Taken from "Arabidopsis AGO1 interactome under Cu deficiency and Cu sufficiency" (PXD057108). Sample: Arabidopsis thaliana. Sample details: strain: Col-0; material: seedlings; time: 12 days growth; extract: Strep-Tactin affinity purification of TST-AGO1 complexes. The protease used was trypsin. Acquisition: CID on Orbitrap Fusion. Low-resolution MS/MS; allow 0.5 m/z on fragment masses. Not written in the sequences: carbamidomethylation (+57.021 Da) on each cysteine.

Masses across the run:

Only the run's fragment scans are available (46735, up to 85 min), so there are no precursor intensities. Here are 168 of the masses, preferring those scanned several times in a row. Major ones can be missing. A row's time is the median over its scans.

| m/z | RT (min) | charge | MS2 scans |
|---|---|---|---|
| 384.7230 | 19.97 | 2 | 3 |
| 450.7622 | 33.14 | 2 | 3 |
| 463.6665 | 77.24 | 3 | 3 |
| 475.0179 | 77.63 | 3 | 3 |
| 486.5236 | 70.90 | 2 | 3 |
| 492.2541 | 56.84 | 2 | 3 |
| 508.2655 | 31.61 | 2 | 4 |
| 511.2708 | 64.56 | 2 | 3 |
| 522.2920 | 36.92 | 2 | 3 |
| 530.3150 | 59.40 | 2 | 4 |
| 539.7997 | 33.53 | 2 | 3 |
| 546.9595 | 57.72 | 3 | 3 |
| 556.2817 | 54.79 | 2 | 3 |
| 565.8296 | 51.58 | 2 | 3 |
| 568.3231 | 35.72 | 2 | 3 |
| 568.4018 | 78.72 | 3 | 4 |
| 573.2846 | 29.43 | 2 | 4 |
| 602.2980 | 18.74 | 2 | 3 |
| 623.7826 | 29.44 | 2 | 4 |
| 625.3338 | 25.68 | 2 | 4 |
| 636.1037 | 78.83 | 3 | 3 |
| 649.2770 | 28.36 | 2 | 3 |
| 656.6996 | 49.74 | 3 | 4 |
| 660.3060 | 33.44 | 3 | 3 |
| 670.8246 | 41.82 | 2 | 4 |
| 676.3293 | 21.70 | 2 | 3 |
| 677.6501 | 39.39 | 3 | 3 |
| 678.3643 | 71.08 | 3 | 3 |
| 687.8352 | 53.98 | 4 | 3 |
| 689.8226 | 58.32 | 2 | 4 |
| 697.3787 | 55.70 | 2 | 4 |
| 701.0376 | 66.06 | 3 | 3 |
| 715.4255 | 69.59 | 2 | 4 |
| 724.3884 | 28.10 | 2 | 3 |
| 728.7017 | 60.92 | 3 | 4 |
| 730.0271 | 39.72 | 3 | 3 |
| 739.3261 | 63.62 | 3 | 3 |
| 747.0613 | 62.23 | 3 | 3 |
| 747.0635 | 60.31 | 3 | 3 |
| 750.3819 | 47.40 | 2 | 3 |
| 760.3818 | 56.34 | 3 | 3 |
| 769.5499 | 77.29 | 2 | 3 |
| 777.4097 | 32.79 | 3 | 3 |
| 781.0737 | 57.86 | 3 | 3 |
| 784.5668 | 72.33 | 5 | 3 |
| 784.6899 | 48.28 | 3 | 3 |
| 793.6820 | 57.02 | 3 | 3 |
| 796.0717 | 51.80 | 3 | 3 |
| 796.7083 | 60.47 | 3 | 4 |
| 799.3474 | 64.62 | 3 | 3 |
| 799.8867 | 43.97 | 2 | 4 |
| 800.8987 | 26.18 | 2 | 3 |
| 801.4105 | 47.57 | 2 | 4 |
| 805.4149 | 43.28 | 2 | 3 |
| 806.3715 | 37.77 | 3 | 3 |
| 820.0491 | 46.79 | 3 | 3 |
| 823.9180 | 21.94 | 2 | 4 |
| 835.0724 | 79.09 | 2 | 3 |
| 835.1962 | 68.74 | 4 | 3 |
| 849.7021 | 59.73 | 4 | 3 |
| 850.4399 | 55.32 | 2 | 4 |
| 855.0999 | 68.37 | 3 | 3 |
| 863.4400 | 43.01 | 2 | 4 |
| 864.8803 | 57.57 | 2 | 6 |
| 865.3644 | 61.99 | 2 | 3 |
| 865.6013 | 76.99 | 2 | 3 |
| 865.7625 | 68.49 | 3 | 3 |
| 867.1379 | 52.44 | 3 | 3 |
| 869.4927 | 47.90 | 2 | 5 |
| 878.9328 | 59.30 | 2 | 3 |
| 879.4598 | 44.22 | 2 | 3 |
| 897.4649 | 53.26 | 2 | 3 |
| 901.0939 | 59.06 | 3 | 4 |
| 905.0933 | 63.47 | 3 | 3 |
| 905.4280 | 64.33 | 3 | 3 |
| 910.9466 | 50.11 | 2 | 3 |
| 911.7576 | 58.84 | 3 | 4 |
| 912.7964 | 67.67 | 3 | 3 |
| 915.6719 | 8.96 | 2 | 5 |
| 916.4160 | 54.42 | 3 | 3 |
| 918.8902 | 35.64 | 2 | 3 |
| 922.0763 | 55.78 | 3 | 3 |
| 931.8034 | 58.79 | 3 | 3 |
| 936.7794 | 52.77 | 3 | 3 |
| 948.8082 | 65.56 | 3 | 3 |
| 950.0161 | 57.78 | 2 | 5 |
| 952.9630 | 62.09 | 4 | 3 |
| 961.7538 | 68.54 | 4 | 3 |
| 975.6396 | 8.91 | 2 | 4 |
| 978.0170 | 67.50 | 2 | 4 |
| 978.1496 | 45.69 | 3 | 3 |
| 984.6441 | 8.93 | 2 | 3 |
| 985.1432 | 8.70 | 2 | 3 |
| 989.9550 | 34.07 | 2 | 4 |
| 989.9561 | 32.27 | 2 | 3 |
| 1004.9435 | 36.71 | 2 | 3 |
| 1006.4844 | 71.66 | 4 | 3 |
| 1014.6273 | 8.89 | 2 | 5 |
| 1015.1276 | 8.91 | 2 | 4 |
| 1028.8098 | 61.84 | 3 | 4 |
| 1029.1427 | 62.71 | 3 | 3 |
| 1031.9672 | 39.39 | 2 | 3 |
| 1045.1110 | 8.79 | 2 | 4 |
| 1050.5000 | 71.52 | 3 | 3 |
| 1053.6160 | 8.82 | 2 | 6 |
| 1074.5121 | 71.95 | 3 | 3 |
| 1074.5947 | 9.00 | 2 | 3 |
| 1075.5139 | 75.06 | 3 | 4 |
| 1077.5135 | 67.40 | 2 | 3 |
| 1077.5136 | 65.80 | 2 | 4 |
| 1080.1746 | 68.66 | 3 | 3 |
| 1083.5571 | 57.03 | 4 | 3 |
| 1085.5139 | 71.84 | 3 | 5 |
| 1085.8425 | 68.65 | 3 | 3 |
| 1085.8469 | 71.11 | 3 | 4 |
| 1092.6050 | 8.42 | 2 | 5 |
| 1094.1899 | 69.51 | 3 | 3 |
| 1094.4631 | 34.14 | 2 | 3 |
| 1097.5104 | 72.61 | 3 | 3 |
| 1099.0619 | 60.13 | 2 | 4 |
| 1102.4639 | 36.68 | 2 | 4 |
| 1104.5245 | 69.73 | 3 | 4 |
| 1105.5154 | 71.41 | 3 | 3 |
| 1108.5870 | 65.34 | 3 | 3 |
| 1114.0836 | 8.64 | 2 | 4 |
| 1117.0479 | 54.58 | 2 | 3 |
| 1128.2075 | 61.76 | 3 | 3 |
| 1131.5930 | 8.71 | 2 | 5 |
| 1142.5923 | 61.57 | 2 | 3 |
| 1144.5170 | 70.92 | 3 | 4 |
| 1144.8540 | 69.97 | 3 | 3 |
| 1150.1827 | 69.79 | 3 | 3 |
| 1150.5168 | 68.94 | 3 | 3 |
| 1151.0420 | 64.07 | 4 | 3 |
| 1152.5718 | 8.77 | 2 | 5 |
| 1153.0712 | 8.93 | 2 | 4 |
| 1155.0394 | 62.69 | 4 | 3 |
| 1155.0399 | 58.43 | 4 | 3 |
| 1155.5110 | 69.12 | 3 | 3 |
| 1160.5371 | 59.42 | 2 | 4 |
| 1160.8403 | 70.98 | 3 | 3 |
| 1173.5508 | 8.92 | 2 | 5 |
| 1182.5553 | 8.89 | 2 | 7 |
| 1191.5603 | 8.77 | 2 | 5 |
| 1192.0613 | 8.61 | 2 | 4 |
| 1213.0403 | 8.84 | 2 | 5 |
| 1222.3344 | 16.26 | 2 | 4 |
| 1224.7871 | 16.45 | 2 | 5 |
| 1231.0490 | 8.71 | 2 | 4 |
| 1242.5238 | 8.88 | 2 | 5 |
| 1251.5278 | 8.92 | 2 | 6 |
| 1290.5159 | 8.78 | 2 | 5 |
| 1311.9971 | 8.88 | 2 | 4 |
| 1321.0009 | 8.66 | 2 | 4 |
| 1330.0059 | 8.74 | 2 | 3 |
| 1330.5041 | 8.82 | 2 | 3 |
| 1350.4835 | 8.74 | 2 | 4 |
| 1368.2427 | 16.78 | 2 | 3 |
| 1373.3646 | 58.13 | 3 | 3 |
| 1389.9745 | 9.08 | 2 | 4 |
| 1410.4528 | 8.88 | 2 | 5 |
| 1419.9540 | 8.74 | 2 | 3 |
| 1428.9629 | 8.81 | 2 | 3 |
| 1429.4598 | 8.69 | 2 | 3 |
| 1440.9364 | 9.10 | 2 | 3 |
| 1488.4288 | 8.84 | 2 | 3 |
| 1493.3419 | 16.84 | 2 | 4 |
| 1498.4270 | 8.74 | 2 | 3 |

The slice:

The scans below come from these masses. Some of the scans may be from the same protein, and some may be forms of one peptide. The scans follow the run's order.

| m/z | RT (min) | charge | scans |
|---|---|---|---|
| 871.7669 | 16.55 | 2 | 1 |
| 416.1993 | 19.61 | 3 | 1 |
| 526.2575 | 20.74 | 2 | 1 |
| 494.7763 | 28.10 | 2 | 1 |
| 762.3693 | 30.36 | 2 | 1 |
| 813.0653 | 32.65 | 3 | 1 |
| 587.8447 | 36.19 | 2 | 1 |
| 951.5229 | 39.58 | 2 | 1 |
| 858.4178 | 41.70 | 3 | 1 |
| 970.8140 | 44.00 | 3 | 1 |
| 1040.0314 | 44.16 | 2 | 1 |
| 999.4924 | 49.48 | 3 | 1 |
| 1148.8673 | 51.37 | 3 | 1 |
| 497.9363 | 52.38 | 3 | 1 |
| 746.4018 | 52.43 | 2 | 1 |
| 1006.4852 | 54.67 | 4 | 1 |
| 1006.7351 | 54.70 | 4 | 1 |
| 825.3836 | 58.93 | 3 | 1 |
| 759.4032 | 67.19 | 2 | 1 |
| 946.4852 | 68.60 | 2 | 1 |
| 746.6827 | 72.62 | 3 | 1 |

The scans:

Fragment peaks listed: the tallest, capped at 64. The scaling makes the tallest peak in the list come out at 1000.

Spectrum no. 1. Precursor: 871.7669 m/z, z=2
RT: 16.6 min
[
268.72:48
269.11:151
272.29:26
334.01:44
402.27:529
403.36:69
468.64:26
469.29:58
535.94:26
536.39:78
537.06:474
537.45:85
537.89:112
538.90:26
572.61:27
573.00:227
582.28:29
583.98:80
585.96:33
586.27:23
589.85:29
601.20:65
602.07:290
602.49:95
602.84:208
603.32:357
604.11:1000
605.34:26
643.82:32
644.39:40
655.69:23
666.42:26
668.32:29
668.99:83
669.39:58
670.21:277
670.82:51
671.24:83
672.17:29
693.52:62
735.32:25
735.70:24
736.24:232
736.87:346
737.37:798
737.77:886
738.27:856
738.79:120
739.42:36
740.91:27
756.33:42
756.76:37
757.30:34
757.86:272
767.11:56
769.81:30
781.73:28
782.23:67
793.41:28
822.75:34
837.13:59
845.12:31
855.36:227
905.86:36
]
Annotation: no assignments
Possible peptides: no peptide assigned

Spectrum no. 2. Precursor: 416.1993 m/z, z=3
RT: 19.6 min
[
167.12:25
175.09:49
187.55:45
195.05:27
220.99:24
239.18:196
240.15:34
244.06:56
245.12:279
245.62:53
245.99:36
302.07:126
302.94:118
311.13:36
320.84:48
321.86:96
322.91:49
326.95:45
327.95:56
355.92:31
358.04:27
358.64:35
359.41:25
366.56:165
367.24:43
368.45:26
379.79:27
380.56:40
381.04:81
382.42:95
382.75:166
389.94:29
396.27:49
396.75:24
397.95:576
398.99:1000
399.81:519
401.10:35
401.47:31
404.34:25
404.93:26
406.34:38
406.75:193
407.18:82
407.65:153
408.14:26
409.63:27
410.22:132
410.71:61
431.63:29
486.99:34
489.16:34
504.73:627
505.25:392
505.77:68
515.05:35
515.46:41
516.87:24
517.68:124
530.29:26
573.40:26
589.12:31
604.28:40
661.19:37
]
Annotation:
y5	604.28
y7 2+	366.56
y9 2+	504.73
y10 3+	382.75
b2	239.18
y7 3+ or y4 2+	245.12
precursor-H2O 3+	410.22
Possible peptides: {"THFEAGDDRAK": "confident"}
Source protein: Photosystem I reaction center subunit V, chloroplastic (PSAG, Q9S7N7)

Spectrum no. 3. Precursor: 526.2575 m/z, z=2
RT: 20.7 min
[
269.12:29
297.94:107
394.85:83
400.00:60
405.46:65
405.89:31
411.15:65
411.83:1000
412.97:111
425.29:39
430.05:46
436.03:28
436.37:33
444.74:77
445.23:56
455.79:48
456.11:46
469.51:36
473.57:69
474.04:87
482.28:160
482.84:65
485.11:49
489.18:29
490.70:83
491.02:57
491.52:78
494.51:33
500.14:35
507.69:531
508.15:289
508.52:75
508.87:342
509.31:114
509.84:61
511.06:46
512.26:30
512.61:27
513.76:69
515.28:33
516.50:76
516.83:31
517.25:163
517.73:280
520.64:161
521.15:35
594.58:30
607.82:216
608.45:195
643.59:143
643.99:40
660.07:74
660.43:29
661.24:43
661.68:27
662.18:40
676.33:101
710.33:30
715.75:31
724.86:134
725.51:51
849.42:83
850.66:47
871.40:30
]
Annotation: no assignments
Possible peptides: not identified

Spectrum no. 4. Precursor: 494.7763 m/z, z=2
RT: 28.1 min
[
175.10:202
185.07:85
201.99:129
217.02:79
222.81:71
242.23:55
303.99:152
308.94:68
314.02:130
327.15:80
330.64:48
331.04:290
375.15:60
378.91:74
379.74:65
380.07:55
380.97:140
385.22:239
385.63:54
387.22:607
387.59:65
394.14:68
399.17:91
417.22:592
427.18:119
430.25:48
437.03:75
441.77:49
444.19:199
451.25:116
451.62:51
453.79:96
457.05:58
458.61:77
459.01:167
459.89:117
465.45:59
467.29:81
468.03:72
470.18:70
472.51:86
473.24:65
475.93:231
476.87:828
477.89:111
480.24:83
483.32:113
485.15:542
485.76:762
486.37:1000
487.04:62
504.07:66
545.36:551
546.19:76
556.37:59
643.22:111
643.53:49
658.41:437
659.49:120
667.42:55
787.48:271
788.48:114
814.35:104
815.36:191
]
Annotation:
y1	175.10
y2	303.99
y3	417.22
y4	545.36
y5	658.41
y6	787.48
y7 2+	451.25
b2	201.99
b3	331.04
b4	444.19
b7	814.35
y3-H2O	399.17
b2-NH3	185.07
b3-NH3	314.02
b4-NH3	427.18
b6-H2O	667.42
precursor-H2O 2+	485.76
y4 M+1	546.19
y5 M+1	659.49
y6 M+1	788.48
Possible peptides: {"SNELKLER": "confident"}
Source protein: Protein BLISTER (BLI, Q9LIQ9)

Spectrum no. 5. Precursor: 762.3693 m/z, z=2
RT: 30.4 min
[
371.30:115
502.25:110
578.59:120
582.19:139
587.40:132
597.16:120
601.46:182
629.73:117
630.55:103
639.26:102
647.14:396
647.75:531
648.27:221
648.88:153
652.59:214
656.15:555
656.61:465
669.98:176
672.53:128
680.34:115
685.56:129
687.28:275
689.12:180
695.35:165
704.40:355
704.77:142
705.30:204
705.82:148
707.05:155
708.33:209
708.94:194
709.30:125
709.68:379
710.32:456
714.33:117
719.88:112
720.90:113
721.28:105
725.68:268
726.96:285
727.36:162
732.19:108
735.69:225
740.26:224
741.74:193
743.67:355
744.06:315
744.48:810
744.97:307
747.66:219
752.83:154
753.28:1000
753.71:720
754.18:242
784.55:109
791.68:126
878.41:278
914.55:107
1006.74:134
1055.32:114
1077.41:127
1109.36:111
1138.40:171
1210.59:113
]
Annotation:
y5	647.14
y6	704.40
y8	878.41
y10	1109.36
y11	1210.59
y12 2+	656.15
y13 2+	705.82
precursor-H2O 2+	753.28
Possible peptides: {"LVTTCASSGTHFSR": "confident"}
Source protein: Folylpolyglutamate synthase (FPGS2, F4J2K2)

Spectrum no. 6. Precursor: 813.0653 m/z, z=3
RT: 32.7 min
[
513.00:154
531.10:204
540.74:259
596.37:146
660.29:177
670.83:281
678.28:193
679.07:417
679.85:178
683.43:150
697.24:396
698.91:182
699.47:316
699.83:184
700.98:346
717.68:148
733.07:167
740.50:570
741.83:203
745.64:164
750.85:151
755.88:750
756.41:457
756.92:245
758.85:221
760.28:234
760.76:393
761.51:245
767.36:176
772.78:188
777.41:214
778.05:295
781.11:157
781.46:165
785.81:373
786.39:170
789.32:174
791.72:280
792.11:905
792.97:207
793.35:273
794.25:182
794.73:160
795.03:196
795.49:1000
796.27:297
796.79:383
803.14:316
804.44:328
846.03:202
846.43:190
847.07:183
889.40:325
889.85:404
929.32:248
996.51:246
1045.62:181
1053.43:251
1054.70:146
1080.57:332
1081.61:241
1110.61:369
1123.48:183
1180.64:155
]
Annotation:
y4	531.10
y6	767.36
y9	1080.57
y12 2+	733.07
y14 2+	846.03
y15 2+	889.85
y18 2+	1053.43
y19 3+	740.50
b6	660.29
b14 2+	785.81
y9 M+1	1081.61
Possible peptides: {"M(+15.99)AIDNVSPEKQQPDTHVVQER": "probable"}
Source protein: Protein BLISTER (BLI, Q9LIQ9)

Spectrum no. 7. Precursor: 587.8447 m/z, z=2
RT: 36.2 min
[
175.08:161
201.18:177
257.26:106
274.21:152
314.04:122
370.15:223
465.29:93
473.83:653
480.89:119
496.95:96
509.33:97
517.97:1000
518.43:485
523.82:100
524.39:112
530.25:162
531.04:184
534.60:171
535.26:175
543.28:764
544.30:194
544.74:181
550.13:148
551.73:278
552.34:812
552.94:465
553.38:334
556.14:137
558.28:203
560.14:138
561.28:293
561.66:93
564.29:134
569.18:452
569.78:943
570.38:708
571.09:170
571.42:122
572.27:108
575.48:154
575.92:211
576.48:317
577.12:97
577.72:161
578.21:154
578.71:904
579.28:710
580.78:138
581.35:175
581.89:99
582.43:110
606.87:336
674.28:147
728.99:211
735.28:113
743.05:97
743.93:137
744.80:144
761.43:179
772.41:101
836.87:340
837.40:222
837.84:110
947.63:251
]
Annotation:
y1	175.08
y5	561.28
y6	674.28
y7	761.43
y9	947.63
y10 2+	523.82
precursor-H2O 2+	578.71
Possible peptides: {"KVSVSLSEGIR": "confident"}
Source protein: Calcium-transporting ATPase 4, plasma membrane-type (ACA4, O22218)

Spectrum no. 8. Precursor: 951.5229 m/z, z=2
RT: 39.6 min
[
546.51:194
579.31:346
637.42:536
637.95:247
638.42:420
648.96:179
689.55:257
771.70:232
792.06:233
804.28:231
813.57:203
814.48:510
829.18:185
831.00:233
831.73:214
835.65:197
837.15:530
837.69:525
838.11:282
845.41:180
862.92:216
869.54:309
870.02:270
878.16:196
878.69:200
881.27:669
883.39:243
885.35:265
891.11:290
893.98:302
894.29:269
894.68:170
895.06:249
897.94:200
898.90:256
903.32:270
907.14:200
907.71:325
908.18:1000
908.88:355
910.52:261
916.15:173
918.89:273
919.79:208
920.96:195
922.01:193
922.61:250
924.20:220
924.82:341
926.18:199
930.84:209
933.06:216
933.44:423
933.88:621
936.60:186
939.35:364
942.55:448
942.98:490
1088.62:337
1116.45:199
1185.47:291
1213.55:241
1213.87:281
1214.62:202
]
Annotation:
y6	689.55
y9	1088.62
y14 2+	831.00
b7	814.48
b10	1213.55
precursor-H2O 2+	942.98
Possible peptides: {"LQSLEKDRQDLQSTIK": "probable"}
Source protein: Protein BLISTER (BLI, Q9LIQ9)

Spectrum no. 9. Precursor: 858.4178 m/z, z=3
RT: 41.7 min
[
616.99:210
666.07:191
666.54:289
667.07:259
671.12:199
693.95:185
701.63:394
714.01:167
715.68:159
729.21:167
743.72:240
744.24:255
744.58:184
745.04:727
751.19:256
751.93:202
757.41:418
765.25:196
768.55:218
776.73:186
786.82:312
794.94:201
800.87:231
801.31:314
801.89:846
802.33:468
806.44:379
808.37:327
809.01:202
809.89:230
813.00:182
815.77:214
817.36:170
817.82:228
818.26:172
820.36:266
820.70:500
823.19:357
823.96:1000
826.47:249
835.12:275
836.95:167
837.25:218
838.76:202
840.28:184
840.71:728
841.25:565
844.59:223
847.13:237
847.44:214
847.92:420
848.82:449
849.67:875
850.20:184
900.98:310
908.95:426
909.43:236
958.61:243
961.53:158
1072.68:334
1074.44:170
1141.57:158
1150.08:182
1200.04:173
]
Annotation:
y7	757.41
y8	844.59
y9	958.61
y10	1072.68
y22 3+	820.70
b10 2+	616.99
b11 2+	666.54
b12 2+	701.63
b14 2+	808.37
b16 2+	908.95
b22 2+	1200.04
y8-H2O	826.47
y15 2+ or y21 3+	786.82
Possible peptides: {"NTCINRNETEVAVNNSPVDAVTR": "probable"}
Source protein: Single-stranded nucleic acid binding R3H protein (T7M13.15, Q9SG83)

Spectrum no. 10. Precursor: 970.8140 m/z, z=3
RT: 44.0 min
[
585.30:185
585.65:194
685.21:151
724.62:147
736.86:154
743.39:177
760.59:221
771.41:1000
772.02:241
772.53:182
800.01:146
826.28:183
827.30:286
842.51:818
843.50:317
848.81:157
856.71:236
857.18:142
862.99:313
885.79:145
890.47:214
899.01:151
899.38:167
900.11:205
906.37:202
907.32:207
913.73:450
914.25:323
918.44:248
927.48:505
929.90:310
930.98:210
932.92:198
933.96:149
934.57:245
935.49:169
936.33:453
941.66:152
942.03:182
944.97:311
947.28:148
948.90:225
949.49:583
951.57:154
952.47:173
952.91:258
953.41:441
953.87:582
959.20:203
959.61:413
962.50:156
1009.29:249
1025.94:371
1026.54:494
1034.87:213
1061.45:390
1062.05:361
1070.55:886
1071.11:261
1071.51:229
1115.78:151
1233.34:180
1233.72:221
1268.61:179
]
Annotation:
y7	771.41
y8	842.51
y9	941.66
y19 2+	929.90
b18 2+	862.99
b20 2+	942.03
b23 2+	1070.55
b26 2+	1233.34
y8 M+1	843.50
Possible peptides: {"IHNAETSSAAAAASQSNLASSVAPEVSSPR": "probable"}
Source protein: Peroxisome biogenesis protein 22 (PEX22, Q9LSX7)

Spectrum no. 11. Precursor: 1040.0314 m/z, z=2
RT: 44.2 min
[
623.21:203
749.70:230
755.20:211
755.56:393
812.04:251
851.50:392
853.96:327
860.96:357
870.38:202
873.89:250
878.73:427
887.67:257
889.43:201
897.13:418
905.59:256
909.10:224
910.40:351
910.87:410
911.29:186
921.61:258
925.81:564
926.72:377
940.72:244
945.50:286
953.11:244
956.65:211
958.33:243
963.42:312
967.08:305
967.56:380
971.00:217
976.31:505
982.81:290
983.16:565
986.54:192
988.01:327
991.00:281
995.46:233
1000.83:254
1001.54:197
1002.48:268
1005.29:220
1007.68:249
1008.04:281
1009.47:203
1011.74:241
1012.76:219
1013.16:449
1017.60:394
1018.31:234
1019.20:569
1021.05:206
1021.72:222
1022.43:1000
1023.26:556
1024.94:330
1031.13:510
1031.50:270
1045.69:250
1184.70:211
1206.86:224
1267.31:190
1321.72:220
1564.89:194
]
Annotation:
y7	851.50
y10	1206.86
y11	1321.72
y14	1564.89
b15 2+	853.96
b16 2+	910.40
b17 2+	967.08
precursor-H2O 2+	1031.13
Possible peptides: {"THFEAGDDRAKEYVSLLK": "probable"}
Source protein: Photosystem I reaction center subunit V, chloroplastic (PSAG, Q9S7N7)

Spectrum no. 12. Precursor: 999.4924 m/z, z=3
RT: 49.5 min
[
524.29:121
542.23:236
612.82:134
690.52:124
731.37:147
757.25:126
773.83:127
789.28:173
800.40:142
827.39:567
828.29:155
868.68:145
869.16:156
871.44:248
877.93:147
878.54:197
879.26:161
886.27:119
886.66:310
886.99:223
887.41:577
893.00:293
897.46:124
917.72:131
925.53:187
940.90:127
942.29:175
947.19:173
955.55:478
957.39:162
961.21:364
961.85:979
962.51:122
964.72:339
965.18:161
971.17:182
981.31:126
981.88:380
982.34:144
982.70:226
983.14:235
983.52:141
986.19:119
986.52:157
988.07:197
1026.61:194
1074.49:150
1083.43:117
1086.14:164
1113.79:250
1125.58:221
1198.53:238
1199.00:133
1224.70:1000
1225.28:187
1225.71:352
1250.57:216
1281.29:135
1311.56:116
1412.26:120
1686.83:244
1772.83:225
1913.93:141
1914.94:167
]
Annotation:
y4	524.29
y7	827.39
y8	955.55
y9	1083.43
y10	1198.53
y11	1311.56
y13 2+	757.25
y15	1772.83
y15 2+	886.66
y17 2+	986.19
y25 3+	961.21
b7	800.40
b8	897.46
b9	1026.61
b10	1125.58
b11	1224.70
b11 2+	612.82
b17	1913.93
b17 2+	957.39
y15-H2O 2+	877.93
y7 M+1	828.29
b17 M+1	1914.94
Possible peptides: {"DLTVNTRPEVVPYSNIDKQSSESFDR": "probable"}
Source protein: Protein BLISTER (BLI, Q9LIQ9)

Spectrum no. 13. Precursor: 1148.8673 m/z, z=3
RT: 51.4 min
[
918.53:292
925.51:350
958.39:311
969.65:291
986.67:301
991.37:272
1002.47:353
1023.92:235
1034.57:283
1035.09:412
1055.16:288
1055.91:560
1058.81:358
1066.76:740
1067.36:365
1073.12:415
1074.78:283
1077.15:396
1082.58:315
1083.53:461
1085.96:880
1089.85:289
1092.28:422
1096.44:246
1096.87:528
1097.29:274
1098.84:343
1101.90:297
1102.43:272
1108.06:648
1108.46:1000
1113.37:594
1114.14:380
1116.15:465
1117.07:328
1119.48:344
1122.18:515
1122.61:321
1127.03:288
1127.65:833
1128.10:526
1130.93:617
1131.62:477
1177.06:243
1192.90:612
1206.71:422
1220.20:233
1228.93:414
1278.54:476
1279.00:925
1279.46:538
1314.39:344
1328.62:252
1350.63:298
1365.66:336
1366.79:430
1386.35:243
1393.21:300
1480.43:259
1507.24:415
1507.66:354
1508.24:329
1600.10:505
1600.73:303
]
Annotation:
y8	925.51
y12	1365.66
y21 2+	1085.96
y23 2+	1192.90
y25 2+	1279.00
y26 2+	1328.62
y31 2+	1600.10
Possible peptides: {"M(+15.99)VGENNEVTANVGGGSSSNKMPTLEEYGTNLTK": "possible"}
Source protein: Chaperone protein ClpC1, chloroplastic (CLPC1, Q9FI56), if the peptide is right

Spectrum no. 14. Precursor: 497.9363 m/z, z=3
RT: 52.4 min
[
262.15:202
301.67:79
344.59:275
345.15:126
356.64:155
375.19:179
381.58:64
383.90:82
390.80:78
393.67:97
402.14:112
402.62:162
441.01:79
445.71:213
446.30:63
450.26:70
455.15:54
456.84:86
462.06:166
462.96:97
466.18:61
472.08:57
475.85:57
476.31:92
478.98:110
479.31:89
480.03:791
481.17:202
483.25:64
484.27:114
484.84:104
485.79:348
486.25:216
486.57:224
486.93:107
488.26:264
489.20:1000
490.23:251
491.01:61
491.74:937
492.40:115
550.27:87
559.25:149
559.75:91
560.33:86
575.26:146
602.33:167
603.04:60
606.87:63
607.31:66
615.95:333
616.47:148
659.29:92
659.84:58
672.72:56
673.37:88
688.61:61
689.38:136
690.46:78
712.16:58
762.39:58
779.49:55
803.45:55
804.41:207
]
Annotation:
y2	262.15
y3	375.19
y4	489.20
y5	602.33
y5 2+	301.67
y6	689.38
y7	804.41
b5	575.26
b6 2+	344.59
b7	803.45
b7 2+	402.14
b8 2+	445.71
b10 2+	559.25
b11 2+	615.95
b12 2+	659.29
b10-H2O 2+	550.27
y4 M+1	490.23
y6 M+1	690.46
Possible peptides: {"SRPSFLDSLNISR": "confident"}
Source protein: Protein BLISTER (BLI, Q9LIQ9)

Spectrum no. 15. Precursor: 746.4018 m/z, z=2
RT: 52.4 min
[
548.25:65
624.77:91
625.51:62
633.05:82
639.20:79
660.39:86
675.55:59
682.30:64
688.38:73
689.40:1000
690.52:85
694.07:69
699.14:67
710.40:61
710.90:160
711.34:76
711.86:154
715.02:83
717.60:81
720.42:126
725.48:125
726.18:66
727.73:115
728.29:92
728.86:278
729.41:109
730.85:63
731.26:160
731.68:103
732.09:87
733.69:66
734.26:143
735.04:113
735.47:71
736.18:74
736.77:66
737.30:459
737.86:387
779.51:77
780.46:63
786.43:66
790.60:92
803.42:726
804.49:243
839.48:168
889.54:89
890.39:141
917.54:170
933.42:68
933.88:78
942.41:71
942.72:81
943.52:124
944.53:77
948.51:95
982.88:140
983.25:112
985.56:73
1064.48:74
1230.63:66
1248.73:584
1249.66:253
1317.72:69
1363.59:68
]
The same neutral mass as scan 14, in a different charge state and at about the same time. Recurring here: scan 14's b7, y6 and y7.
Annotation:
y6	689.40
y7	804.49
y8	917.54
y11	1248.73
y11 2+	624.77
b6	688.38
b7	803.42
b8	890.39
b12	1317.72
b9-H2O	985.56
a6	660.39
precursor-H2O 2+	737.30
y6 M+1	690.52
y11 M+1	1249.66
Possible peptides: {"SRPSFLDSLNISR": "confident"}
Source protein: Protein BLISTER (BLI, Q9LIQ9)

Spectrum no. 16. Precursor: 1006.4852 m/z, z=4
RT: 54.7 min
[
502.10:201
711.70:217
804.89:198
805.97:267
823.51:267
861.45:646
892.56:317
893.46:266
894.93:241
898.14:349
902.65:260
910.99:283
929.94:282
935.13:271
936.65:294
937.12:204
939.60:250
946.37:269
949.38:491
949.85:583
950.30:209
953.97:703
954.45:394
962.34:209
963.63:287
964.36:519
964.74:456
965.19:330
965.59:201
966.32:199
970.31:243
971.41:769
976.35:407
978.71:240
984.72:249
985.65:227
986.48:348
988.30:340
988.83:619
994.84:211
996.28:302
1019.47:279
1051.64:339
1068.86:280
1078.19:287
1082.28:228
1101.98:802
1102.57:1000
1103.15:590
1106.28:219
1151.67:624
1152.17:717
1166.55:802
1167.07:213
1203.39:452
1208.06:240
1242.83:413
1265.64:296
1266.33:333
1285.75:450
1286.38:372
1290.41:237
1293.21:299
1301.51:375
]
Annotation:
y17 2+	892.56
y19 2+	964.36
y21 2+	1051.64
y22 2+	1101.98
y23 2+	1151.67
y24 2+	1208.06
y24 3+	805.97
y25 2+	1265.64
y26 2+	1301.51
y33 3+	1166.55
y35 3+	1242.83
y36 3+	1285.75
b14 2+	804.89
b15 2+	861.45
b16 2+	910.99
Possible peptides: {"APETQYQHPEIQADLVTSSGSQLSGSDGFGPSYISGRR": "probable"}
Source protein: Protein BLISTER (BLI, Q9LIQ9)

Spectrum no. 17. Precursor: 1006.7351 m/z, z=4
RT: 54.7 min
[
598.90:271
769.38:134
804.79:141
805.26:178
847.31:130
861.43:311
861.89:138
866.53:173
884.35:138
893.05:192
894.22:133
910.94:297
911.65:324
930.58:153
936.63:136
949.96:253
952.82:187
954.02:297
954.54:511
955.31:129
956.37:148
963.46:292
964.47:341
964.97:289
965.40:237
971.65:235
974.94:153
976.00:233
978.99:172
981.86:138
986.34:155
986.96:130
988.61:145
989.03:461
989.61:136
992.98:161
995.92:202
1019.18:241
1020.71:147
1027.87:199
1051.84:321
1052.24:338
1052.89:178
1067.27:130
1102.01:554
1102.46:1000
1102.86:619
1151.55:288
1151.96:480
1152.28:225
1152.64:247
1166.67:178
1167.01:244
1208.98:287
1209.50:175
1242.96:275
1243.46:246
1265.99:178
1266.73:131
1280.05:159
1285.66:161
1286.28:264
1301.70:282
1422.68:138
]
Annotation:
y17 2+	893.05
y18 2+	936.63
y19 2+	964.97
y21 2+	1052.24
y22 2+	1102.46
y23 2+	1151.96
y24 2+	1208.98
y25 2+	1265.99
y26 2+	1301.70
y34 3+	1209.50
b12	1422.68
b15 2+	861.43
b16 2+ or y27 3+	910.94
Possible peptides: {"APETQYQHPEIQADLVTSSGSQ(+0.98)LSGSDGFGPSYISGRR": "possible", "APETQYQHPEIQADLVTSSGSQLSGSDGFGPSYISGRR with an M+1 precursor": "unlikely"}
The extra dalton could be deamidation or an isotope peak.
Source protein: Protein BLISTER (BLI, Q9LIQ9), if the peptide is right

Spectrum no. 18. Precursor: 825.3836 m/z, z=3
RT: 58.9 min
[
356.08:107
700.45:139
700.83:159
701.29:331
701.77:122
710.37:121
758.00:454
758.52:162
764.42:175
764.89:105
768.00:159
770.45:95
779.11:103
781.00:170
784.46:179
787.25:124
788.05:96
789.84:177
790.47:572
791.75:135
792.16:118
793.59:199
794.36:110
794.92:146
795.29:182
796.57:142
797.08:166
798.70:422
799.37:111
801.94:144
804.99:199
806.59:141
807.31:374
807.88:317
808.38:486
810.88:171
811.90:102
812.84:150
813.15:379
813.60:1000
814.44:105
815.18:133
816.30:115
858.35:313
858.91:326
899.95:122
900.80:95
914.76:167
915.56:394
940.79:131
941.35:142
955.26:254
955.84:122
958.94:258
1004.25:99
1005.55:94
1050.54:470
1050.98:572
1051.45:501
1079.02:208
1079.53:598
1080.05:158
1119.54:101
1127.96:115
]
Annotation:
y11 2+	700.45
y13 2+	764.42
y14 2+	808.38
y15 2+	858.35
y17 2+	958.94
y19 2+	1050.98
y20 2+	1079.02
y21 3+	758.00
b8	758.52
b4-H2O	356.08
Possible peptides: {"DSNGPSSLTSGASDYPNPFEKFR with an M+1 precursor": "probable"}
Source protein: Protein BLISTER (BLI, Q9LIQ9)

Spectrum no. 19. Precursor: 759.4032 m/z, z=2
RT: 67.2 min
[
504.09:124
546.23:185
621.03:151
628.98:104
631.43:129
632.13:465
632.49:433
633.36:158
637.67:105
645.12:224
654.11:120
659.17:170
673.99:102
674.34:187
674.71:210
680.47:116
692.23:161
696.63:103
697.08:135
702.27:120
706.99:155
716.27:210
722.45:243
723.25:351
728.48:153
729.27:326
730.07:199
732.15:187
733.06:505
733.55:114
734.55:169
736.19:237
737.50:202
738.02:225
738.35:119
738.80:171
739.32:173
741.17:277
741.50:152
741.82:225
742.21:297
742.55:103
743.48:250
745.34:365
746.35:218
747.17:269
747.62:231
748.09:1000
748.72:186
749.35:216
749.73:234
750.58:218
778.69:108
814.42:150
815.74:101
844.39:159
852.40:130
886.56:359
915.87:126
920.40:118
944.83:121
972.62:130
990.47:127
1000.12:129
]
Annotation:
y5	632.13
y6	745.34
y7	844.39
y8	972.62
b5	546.23
b6	674.34
b8	886.56
y6 M+1	746.35
Possible peptides: {"LGPFMQVLPICSR": "probable"}
Source protein: KH domain-containing protein At3g08620 (At3g08620, Q8GYR4)

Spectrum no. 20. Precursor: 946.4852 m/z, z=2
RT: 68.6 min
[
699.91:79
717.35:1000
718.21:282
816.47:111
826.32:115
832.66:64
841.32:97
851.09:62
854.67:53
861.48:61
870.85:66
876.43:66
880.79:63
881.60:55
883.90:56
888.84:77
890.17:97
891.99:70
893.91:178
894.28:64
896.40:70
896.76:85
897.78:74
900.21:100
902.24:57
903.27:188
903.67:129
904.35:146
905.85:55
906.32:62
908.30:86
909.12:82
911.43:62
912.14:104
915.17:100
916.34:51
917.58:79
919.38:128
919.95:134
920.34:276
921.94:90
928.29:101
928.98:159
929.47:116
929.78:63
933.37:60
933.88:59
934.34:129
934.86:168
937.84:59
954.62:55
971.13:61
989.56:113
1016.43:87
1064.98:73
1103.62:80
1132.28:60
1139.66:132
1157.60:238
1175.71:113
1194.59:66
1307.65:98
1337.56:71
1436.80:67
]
Annotation:
y6	717.35
y7	816.47
y9	1016.43
y10	1103.62
y12	1307.65
y13	1436.80
b8	876.43
b9	989.56
b11	1175.71
b11-H2O	1157.60
y6 M+1	718.21
Possible peptides: {"QLTLEGFSLSVPADQMR": "confident"}
Source protein: Protein BLISTER (BLI, Q9LIQ9)

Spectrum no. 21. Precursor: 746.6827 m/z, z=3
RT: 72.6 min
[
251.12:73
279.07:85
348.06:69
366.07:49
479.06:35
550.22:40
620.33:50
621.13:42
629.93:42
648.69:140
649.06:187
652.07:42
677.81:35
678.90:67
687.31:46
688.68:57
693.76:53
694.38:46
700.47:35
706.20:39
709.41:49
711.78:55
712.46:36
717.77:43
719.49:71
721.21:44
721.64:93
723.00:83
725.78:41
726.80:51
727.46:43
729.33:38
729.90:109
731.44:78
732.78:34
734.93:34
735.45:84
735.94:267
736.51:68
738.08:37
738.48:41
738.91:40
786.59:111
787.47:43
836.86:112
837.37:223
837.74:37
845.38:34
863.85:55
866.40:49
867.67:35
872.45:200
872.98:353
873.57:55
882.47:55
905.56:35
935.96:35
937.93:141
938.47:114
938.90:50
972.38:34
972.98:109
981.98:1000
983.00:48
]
Annotation:
y5	620.33
y6	719.49
y7	866.40
y16 2+	937.93
b4	479.06
Possible peptides: {"EYADGTQKFFNAFVEAMNR": "probable"}
Source protein: Peroxidase 32 (PER32, Q9LHB9)

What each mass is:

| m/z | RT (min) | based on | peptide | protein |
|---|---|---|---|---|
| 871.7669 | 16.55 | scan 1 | unlabelled | - |
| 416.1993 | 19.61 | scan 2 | THFEAGDDRAK | PSAG |
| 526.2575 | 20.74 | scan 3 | unlabelled | - |
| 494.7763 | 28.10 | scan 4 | SNELKLER | BLI |
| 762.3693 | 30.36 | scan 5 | LVTTCASSGTHFSR | FPGS2 |
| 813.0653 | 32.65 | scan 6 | M(+15.99)AIDNVSPEKQQPDTHVVQER | BLI |
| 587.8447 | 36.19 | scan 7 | KVSVSLSEGIR | ACA4 |
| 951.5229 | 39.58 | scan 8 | LQSLEKDRQDLQSTIK | BLI |
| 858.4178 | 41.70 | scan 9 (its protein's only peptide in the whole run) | NTCINRNETEVAVNNSPVDAVTR | T7M13.15 (rests on one peptide) |
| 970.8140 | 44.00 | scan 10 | IHNAETSSAAAAASQSNLASSVAPEVSSPR | PEX22 |
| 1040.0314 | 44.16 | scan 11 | THFEAGDDRAKEYVSLLK | PSAG |
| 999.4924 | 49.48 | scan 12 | DLTVNTRPEVVPYSNIDKQSSESFDR | BLI |
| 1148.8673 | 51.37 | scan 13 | M(+15.99)VGENNEVTANVGGGSSSNKMPTLEEYGTNLTK (uncertain) | CLPC1, if the peptide is right |
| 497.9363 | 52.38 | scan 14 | SRPSFLDSLNISR | BLI |
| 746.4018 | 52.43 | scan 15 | SRPSFLDSLNISR | BLI |
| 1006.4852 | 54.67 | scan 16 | APETQYQHPEIQADLVTSSGSQLSGSDGFGPSYISGRR | BLI |
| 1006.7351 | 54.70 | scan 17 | APETQYQHPEIQADLVTSSGSQ(+0.98)LSGSDGFGPSYISGRR (only a guess) | BLI, if the peptide is right |
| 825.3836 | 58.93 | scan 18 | DSNGPSSLTSGASDYPNPFEKFR with an M+1 precursor | BLI |
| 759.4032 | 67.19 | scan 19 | LGPFMQVLPICSR | At3g08620 |
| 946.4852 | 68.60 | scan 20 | QLTLEGFSLSVPADQMR | BLI |
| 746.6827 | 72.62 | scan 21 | EYADGTQKFFNAFVEAMNR | PER32 |

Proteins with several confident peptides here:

- Scans 2 and 11: 2 peptides of Photosystem I reaction center subunit V, chloroplastic (PSAG, Q9S7N7). These scans cover residues 103-120 of its 160 residues.
- Scans 4, 6, 8, 12, 14, 15, 16, 18 and 20: 8 peptides of Protein BLISTER (BLI, Q9LIQ9). These scans cover residues 124-149, 260-333, 469-476, 492-507, 584-600 and 659-679 of its 714 residues. Scan 17 may belong here too.